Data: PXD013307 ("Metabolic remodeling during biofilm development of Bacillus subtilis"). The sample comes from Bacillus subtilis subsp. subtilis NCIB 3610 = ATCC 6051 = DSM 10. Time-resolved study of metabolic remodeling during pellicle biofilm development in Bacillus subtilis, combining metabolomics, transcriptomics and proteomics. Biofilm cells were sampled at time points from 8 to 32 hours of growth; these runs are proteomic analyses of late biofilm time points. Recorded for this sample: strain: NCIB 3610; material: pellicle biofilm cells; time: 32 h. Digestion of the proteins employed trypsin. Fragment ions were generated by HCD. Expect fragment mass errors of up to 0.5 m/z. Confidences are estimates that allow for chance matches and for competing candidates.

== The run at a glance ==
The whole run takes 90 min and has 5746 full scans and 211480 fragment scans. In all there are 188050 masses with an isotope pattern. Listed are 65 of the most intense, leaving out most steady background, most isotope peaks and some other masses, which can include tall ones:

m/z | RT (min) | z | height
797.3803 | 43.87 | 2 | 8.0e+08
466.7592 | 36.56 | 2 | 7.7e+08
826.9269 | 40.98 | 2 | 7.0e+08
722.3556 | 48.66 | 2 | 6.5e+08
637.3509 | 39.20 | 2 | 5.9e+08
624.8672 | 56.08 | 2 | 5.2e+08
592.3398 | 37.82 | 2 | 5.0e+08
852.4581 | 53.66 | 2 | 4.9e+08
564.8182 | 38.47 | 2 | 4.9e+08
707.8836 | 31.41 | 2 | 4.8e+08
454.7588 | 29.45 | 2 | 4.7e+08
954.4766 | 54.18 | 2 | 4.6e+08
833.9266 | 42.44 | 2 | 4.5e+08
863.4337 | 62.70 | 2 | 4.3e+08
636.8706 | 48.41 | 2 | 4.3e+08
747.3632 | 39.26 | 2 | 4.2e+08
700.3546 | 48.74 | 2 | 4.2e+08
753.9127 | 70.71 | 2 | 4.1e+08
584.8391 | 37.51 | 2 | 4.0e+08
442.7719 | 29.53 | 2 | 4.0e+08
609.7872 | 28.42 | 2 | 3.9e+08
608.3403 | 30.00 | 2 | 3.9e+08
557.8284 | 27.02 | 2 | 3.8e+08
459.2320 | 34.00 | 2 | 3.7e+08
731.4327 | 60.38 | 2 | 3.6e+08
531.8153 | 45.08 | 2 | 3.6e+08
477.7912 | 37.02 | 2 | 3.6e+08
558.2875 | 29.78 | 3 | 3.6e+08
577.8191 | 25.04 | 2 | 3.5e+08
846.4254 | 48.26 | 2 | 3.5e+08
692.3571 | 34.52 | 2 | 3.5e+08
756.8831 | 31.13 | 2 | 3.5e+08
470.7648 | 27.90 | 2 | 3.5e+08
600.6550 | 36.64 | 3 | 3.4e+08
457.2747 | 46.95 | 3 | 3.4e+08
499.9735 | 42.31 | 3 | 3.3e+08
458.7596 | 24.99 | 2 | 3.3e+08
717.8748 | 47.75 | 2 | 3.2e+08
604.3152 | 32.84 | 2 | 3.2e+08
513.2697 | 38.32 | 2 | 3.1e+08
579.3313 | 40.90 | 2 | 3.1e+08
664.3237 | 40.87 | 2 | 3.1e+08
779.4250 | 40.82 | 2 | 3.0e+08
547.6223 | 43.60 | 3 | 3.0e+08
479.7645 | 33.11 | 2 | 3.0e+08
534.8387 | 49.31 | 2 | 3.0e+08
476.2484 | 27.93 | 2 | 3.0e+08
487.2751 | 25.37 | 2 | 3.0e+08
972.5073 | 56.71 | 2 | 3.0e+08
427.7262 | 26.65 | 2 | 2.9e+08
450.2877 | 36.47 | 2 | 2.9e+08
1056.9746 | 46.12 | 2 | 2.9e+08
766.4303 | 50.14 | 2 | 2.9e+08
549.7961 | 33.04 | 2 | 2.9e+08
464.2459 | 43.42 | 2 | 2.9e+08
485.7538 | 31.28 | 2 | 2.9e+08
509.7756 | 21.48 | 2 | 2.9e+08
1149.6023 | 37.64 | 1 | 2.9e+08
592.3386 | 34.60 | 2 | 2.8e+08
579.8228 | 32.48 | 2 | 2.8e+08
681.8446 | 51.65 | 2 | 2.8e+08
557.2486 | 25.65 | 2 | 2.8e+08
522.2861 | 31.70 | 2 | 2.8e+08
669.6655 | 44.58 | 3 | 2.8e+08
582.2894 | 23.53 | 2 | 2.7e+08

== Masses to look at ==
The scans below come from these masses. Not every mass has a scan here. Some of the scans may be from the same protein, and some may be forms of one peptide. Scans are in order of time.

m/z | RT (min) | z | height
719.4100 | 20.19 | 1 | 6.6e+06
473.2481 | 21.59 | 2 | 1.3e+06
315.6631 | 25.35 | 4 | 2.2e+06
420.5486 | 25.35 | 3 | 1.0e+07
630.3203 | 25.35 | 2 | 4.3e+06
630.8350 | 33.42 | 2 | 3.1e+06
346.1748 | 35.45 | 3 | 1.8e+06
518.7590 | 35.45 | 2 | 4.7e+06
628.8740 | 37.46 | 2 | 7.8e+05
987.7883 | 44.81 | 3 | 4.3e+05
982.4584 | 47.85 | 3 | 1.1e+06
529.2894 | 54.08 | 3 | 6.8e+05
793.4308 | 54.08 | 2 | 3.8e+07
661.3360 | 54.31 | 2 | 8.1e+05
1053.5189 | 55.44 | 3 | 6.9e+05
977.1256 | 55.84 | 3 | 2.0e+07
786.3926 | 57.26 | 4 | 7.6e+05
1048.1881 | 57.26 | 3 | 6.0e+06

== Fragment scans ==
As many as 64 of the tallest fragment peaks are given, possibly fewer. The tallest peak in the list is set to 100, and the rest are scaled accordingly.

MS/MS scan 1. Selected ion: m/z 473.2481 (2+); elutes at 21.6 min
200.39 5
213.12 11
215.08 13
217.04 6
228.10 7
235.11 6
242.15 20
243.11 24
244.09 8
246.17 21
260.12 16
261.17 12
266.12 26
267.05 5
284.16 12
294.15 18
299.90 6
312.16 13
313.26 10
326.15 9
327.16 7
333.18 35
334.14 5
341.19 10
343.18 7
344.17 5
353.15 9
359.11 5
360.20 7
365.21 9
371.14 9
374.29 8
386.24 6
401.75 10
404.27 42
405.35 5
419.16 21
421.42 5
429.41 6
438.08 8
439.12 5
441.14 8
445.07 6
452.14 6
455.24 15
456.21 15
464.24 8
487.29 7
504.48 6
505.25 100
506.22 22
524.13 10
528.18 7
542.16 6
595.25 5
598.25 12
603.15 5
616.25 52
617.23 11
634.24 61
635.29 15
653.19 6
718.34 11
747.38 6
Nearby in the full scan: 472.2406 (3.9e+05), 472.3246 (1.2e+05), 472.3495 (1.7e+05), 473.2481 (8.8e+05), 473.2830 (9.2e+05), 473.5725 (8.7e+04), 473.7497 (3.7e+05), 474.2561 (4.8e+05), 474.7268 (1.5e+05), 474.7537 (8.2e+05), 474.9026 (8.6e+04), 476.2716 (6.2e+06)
Ions assigned: 246.17 (y2), 333.18 (y3), 404.27 (y4), 505.25 (y5), 634.24 (y6), 747.38 (y7), 312.16 (b3), 441.14 (b4), 542.16 (b5), 386.24 (y4-H2O), 487.29 (y5-H2O), 294.15 (b3-H2O), 524.13 (b5-H2O), 595.25 (b6-H2O), 284.16 (a3), 464.24 (prec-H2O^2+), 405.35 (y4 isotope), 506.22 (y5 isotope), 635.29 (y6 isotope)
Leading candidate: ES[Dehydrated]LETASVK
Match confidence: weak
Competing matches: E[Dehydrated]SLETASVK - very weak; ESLE[Dehydrated]TASVK - very weak

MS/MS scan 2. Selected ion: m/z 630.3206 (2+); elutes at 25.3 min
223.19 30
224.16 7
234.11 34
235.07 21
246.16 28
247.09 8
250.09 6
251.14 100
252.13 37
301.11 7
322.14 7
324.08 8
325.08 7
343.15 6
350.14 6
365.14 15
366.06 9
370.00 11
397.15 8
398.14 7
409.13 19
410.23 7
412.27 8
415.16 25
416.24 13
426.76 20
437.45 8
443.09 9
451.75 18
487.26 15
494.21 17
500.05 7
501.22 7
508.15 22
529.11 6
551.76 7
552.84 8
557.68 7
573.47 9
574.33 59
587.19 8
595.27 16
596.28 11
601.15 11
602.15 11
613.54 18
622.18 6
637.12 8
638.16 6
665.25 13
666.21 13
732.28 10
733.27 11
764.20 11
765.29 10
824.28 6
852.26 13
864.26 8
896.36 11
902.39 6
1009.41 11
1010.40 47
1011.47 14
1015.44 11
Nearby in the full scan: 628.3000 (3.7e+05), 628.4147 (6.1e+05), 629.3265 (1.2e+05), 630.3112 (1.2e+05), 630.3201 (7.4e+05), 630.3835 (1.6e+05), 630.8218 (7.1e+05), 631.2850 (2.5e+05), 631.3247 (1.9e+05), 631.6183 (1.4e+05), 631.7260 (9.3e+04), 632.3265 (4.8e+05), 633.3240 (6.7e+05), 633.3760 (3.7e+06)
Ions assigned: 246.16 (y2), 409.13 (y3), 595.27 (y4), 732.28 (y5), 1009.41 (y7), 251.14 (b2), 365.14 (b3), 665.25 (b5), 223.19 (a2), 410.23 (y3 isotope)
Leading candidate: LHNYHWYVK
Match confidence: very strong

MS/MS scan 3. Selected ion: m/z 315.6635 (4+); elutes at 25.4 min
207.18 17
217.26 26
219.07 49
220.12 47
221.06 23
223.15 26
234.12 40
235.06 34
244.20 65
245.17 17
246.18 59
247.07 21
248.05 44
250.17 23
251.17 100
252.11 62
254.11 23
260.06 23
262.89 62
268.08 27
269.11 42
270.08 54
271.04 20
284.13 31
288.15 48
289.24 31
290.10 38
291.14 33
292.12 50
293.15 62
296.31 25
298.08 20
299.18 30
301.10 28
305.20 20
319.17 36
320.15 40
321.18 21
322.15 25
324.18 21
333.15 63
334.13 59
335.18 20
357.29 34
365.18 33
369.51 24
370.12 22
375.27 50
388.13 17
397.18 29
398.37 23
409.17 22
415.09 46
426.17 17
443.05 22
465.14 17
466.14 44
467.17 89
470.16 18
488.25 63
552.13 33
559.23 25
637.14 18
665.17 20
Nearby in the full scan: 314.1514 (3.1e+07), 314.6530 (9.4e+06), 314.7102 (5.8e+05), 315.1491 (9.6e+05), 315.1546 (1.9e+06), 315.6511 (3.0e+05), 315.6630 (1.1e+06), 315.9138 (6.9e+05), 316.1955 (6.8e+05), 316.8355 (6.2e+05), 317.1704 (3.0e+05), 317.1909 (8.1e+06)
The same neutral mass as scan 2, in a different charge state and at about the same time. The peaks in common include that scan's b2, b3, b5, y2 and y3.
Ions assigned: 246.18 (y2), 409.17 (y3), 298.08 (y4^2+), 251.17 (b2), 365.18 (b3), 665.17 (b5), 333.15 (b5^2+), 426.17 (b6^2+), 223.15 (a2)
Leading candidate: LHNYHWYVK
Match confidence: strong

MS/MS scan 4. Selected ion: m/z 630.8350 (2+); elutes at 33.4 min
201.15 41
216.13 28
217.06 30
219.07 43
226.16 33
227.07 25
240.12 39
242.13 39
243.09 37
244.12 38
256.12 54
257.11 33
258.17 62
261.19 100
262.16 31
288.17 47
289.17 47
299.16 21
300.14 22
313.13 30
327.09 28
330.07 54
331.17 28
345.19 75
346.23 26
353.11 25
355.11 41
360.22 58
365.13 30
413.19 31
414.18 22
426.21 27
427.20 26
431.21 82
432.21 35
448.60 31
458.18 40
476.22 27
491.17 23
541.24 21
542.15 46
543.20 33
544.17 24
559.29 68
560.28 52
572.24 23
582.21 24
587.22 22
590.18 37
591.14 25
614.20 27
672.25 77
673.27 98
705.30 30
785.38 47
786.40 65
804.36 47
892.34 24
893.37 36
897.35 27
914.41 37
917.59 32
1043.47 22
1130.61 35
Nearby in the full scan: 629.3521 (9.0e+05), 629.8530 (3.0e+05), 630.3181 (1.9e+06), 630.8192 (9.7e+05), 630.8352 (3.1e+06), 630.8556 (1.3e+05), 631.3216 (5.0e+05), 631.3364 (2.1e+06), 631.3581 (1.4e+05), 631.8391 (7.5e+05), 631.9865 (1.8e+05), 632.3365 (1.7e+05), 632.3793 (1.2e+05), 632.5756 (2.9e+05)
Ions assigned: 261.19 (y2), 360.22 (y3), 431.21 (y4), 559.29 (y5), 672.25 (y6), 785.38 (y7), 219.07 (b2), 476.22 (b4), 413.19 (y4-H2O), 541.24 (y5-H2O), 330.07 (b3-H2O), 458.18 (b4-H2O), 572.24 (b5-NH3)
Leading candidate: MSEQLIQAVNK
Match confidence: very strong

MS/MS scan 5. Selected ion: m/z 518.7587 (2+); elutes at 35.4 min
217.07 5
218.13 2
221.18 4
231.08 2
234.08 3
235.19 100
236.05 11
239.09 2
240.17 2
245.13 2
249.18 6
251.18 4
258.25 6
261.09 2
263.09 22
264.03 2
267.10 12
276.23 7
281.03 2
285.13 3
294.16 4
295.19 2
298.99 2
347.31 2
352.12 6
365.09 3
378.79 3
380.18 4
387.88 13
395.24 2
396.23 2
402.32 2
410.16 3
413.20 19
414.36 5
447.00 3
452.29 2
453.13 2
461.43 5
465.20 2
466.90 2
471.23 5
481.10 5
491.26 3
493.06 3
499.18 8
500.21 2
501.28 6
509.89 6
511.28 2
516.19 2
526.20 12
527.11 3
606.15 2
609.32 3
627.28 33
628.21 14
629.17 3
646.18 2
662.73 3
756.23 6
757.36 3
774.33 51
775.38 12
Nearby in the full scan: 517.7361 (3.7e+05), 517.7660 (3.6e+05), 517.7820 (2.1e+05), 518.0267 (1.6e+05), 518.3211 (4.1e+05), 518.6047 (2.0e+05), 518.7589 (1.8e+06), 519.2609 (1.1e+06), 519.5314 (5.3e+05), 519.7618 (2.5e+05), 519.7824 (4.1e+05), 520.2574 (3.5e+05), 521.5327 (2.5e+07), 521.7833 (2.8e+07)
Ions assigned: 276.23 (y2), 413.20 (y3), 526.20 (y4), 627.28 (y5), 774.33 (y6), 387.88 (y6^2+), 263.09 (b2), 410.16 (b3), 511.28 (b4), 609.32 (y5-H2O), 245.13 (b2-H2O), 235.19 (a2), 414.36 (y3 isotope), 527.11 (y4 isotope), 628.21 (y5 isotope), 775.38 (y6 isotope)
Leading candidate: DFFTLHEK
Match confidence: very strong

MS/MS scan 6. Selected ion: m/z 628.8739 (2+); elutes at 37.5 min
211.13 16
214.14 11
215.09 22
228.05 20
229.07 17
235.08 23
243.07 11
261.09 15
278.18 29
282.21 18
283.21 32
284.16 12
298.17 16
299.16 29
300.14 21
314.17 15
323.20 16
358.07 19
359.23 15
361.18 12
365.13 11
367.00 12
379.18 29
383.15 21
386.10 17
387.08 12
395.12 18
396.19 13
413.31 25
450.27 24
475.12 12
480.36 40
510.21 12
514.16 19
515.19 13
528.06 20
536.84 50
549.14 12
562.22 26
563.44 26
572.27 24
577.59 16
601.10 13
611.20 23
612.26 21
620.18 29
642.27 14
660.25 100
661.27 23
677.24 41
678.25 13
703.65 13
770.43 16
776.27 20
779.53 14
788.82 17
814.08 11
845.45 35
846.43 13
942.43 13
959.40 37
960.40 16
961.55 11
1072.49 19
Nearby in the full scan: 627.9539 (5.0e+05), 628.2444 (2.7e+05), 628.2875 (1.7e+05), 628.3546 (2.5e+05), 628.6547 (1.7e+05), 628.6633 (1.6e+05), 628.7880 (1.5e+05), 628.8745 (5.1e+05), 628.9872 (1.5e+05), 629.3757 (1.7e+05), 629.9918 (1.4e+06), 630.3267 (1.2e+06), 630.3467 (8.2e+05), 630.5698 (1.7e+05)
Ions assigned: 278.18 (y2), 379.18 (y3), 450.27 (y4), 660.25 (y6), 845.45 (y8), 959.40 (y9), 480.36 (y9^2+), 1072.49 (y10), 536.84 (y10^2+), 572.27 (y11^2+), 298.17 (b3), 261.09 (y2-NH3), 361.18 (y3-H2O), 770.43 (y7-H2O), 563.44 (y5 or y11-H2O^2+), 661.27 (y6 isotope), 846.43 (y8 isotope), 960.40 (y9 isotope)
Leading candidate: LALNGKPIATMK
Match confidence: very strong

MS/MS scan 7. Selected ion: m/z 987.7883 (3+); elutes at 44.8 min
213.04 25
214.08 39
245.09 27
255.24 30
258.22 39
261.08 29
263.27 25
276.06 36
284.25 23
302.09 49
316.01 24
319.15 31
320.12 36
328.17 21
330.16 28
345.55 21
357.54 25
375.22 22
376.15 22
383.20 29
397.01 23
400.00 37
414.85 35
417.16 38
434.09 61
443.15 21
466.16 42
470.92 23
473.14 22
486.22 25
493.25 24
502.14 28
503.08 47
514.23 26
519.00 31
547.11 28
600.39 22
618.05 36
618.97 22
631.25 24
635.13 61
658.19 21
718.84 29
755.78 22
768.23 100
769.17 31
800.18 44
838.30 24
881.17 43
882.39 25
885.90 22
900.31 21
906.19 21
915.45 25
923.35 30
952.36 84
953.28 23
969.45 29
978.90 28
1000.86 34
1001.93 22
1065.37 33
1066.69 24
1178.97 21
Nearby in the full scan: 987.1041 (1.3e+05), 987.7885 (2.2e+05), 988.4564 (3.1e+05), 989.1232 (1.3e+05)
Ions assigned: 276.06 (y2), 503.08 (y4), 631.25 (y5), 316.01 (y5^2+), 768.23 (y6), 881.17 (y7), 952.36 (y8), 1065.37 (y9), 800.18 (y14^2+), 915.45 (y16^2+), 1000.86 (y18^2+), 434.09 (b4), 547.11 (b5), 618.05 (b6), 769.17 (y6 isotope), 953.28 (y8 isotope)
Leading candidate: NGM[Oxidation]DLADEVGDETTGDM[Oxidation]LLAIHQNIEK
Match confidence: very strong

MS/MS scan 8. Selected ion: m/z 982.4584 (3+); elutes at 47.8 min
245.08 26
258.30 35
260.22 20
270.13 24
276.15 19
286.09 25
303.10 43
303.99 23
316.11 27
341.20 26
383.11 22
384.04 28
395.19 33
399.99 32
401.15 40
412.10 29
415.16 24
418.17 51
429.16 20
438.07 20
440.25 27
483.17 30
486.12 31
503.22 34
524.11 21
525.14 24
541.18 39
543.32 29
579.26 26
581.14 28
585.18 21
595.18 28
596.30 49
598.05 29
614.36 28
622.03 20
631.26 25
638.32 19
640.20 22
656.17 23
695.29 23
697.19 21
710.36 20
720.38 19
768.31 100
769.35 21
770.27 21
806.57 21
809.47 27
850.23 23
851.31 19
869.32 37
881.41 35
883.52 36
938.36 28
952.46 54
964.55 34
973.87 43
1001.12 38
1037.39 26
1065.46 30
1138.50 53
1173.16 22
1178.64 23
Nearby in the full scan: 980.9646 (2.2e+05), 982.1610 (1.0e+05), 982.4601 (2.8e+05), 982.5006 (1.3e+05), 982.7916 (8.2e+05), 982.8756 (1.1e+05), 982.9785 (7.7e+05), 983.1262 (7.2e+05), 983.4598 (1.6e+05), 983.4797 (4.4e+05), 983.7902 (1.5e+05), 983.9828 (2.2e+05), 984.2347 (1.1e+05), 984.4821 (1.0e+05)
Compared with scan 7, the neutral mass is about 15.99 Da lighter. Recurring here: that scan's y4, y5, y5^2+, y6, y7, y8, y9 and y18^2+. Shifted by that mass: that scan's b4 to 418.17.
Ions assigned: 276.15 (y2), 503.22 (y4), 631.26 (y5), 316.11 (y5^2+), 768.31 (y6), 881.41 (y7), 952.46 (y8), 1065.46 (y9), 1178.64 (y10), 1001.12 (y18^2+), 303.10 (b3), 418.17 (b4), 585.18 (b6-NH3), 769.35 (y6 isotope)
Leading candidate: NGMDLADEVGDETTGDM[Oxidation]LLAIHQNIEK
Match confidence: strong

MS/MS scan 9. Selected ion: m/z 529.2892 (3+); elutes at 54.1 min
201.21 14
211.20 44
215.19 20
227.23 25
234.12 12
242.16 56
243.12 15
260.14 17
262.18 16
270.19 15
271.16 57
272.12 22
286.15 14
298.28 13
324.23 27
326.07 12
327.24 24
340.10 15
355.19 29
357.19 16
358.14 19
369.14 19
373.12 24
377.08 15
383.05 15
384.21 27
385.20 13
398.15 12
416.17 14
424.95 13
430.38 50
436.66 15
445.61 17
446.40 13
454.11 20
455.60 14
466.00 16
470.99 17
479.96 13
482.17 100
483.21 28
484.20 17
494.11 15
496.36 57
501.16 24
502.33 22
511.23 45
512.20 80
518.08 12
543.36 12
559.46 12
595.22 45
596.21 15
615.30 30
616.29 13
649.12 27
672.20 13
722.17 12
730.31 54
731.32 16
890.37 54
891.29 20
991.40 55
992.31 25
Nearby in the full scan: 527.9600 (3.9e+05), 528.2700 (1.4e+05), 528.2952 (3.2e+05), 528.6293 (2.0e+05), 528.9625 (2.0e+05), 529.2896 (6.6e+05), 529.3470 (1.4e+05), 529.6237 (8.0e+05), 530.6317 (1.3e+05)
Ions assigned: 260.14 (y2), 373.12 (y3), 615.30 (y5), 730.31 (y6), 890.37 (y7), 445.61 (y7^2+), 991.40 (y8), 496.36 (y8^2+), 369.14 (b4), 482.17 (b5), 595.22 (b6), 242.16 (y2-H2O), 355.19 (y3-H2O), 483.21 (b5 isotope), 596.21 (b6 isotope), 616.29 (y5 isotope), 731.32 (y6 isotope), 891.29 (y7 isotope), 992.31 (y8 isotope)
Leading candidate: VGDPLITC[Carbamidomethyl]DLELIK
Match confidence: very strong

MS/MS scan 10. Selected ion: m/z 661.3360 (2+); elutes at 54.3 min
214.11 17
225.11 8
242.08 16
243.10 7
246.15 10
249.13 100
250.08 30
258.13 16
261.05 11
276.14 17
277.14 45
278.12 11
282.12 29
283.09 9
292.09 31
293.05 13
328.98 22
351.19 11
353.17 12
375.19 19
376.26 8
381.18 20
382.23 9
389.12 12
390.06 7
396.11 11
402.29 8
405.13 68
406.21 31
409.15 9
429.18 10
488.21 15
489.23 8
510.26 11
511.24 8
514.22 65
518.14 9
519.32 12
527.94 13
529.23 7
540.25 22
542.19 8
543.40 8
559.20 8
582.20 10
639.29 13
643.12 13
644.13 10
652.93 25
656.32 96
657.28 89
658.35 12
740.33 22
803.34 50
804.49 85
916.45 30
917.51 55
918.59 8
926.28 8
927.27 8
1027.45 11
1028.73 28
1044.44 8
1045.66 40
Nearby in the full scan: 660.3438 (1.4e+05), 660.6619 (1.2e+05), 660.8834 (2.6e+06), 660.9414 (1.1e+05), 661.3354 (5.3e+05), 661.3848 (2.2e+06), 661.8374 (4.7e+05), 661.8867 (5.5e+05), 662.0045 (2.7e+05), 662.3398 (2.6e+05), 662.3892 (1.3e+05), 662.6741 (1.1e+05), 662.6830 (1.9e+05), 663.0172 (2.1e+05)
Ions assigned: 246.15 (y2), 409.15 (y3), 540.25 (y4), 639.29 (y5), 740.33 (y6), 926.28 (y7), 282.12 (b3), 396.11 (b4), 582.20 (b5)
Leading candidate: [Gln->pyro-Glu]-QVANWTVMYVK
Match confidence: strong

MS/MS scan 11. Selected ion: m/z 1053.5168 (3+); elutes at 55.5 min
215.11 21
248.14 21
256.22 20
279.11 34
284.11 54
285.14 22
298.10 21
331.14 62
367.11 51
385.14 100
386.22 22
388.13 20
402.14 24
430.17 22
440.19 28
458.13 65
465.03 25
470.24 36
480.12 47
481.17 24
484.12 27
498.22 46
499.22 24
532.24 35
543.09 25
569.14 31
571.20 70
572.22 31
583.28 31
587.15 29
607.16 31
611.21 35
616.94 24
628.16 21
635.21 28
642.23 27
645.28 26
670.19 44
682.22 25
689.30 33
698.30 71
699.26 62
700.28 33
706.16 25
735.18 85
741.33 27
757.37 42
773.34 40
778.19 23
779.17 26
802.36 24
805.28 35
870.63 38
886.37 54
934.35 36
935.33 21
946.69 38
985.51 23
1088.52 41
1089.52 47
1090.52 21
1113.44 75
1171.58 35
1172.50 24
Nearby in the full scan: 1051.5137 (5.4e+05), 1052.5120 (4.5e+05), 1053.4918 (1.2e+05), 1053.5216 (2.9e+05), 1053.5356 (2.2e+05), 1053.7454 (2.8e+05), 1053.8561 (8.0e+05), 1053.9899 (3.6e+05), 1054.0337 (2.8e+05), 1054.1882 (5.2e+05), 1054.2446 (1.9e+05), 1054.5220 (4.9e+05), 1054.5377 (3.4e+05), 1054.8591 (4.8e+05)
Ions assigned: 248.14 (y2), 385.14 (y3), 532.24 (y4), 645.28 (y5), 773.34 (y6), 886.37 (y7), 985.51 (y8), 1171.58 (y10), 1113.44 (y21^2+), 279.11 (b2), 465.03 (b4), 635.21 (b6), 706.16 (b7), 805.28 (b8), 934.35 (b9), 802.36 (b16^2+), 386.22 (y3 isotope), 935.33 (b9 isotope), 1172.50 (y10 isotope)
Leading candidate: M[Oxidation]MGEGIAVEPSSGEIVSPAEGEVIQIFHTK
Match confidence: weak
Competing matches: MM[Oxidation]GEGIAVEPSSGEIVSPAEGEVIQIFHTK - weak

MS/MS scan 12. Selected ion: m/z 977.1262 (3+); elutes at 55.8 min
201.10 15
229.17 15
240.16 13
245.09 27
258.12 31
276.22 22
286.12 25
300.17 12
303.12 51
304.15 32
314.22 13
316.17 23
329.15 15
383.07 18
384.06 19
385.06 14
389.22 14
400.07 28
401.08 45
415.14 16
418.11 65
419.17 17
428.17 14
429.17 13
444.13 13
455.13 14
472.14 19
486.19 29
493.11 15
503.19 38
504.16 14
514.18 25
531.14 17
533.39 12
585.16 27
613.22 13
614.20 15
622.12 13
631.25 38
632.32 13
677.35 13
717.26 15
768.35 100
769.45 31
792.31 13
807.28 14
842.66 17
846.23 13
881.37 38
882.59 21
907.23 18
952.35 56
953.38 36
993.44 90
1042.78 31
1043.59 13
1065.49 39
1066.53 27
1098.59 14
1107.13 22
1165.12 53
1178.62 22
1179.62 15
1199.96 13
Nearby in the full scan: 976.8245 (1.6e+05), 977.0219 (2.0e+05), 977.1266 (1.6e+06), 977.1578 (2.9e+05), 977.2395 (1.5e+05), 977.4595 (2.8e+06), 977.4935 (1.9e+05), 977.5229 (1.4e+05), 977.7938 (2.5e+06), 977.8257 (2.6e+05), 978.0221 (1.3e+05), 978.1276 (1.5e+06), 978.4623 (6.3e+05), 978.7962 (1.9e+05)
Compared with scan 8, the neutral mass is about 16.00 Da lighter. Recurring here: that scan's y4, y5, y5^2+, y6, y7, y8, y9 and y10. Moved by the same mass, divided by the ion's charge: that scan's y18^2+ to 993.44.
Ions assigned: 276.22 (y2), 389.22 (y3), 503.19 (y4), 631.25 (y5), 316.17 (y5^2+), 768.35 (y6), 881.37 (y7), 952.35 (y8), 1065.49 (y9), 533.39 (y9^2+), 1178.62 (y10), 792.31 (y14^2+), 842.66 (y15^2+), 907.23 (y16^2+), 993.44 (y18^2+), 1042.78 (y19^2+), 1107.13 (y20^2+), 1199.96 (y22^2+), 303.12 (b3), 418.11 (b4), 531.14 (b5), 717.26 (b7), 846.23 (b8), 486.19 (y4-NH3), 613.22 (y5-H2O), 614.20 (y5-NH3), 400.07 (b4-H2O), 585.16 (b6-NH3), 419.17 (b4 isotope), 504.16 (y4 isotope), 632.32 (y5 isotope), 769.45 (y6 isotope), 953.38 (y8 isotope), 1066.53 (y9 isotope), 1179.62 (y10 isotope)
Leading candidate: NGMDLADEVGDETTGDMLLAIHQNIEK
Match confidence: very strong

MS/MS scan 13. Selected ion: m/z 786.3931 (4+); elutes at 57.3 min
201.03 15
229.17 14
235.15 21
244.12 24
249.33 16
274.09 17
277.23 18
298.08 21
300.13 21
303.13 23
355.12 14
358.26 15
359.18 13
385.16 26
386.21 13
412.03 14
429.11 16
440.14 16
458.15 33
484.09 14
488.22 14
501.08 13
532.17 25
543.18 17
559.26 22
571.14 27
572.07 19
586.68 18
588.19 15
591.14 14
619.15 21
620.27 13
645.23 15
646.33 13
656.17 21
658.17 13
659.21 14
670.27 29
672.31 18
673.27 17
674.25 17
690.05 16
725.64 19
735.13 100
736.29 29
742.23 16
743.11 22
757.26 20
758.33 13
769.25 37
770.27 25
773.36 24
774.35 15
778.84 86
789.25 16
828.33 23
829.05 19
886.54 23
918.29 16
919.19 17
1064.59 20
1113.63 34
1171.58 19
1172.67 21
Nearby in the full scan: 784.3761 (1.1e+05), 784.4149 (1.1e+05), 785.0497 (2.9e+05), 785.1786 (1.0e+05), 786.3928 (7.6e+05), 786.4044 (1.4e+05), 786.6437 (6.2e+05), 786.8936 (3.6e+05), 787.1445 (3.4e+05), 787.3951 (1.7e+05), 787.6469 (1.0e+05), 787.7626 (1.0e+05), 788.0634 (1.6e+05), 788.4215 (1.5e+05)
Ions assigned: 385.16 (y3), 532.17 (y4), 645.23 (y5), 773.36 (y6), 1171.58 (y10), 735.13 (y13^2+), 778.84 (y14^2+), 1064.59 (y20^2+), 619.15 (b6), 789.25 (b8), 918.29 (b9), 886.54 (y7 or b18^2+), 774.35 (y6 isotope)
Leading candidate: MMGEGIAVEPSSGEIVSPAEGEVIQIFHTK
Match confidence: very strong

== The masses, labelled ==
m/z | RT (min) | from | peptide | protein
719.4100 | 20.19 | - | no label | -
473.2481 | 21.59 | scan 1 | ES[Dehydrated]LETASVK (site uncertain) | dps
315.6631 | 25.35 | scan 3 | LHNYHWYVK | dps
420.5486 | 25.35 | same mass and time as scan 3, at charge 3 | LHNYHWYVK | dps
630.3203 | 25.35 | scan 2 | LHNYHWYVK | dps
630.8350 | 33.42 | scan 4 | MSEQLIQAVNK | dps
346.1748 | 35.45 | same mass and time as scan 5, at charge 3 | DFFTLHEK | dps
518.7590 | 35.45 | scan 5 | DFFTLHEK | dps
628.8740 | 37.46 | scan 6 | LALNGKPIATMK | dps
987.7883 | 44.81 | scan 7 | NGM[Oxidation]DLADEVGDETTGDM[Oxidation]LLAIHQNIEK | dps
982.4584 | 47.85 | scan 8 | NGMDLADEVGDETTGDM[Oxidation]LLAIHQNIEK | dps
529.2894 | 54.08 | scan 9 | VGDPLITC[Carbamidomethyl]DLELIK | ptsA
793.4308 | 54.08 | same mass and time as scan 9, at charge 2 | VGDPLITC[Carbamidomethyl]DLELIK | ptsA
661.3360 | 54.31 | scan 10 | [Gln->pyro-Glu]-QVANWTVMYVK | dps
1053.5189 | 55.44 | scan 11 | M[Oxidation]MGEGIAVEPSSGEIVSPAEGEVIQIFHTK (site uncertain) | ptsA
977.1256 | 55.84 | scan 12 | NGMDLADEVGDETTGDMLLAIHQNIEK | dps
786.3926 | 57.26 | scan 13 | MMGEGIAVEPSSGEIVSPAEGEVIQIFHTK | ptsA
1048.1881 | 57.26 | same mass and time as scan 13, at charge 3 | MMGEGIAVEPSSGEIVSPAEGEVIQIFHTK | ptsA

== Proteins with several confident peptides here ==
- Scans 1, 2, 3, 4, 5, 6, 7, 8, 10 and 12: 7 peptides of General stress protein 20U (dps, P80879). These scans cover residues 1-31, 34-41, 61-81 and 109-135 of its 145 residues.
- Scans 9, 11 and 13: 2 peptides of Phosphotransferase enzyme IIA component PtsA (ptsA, P50829). These scans cover residues 43-72 and 113-126 of its 168 residues.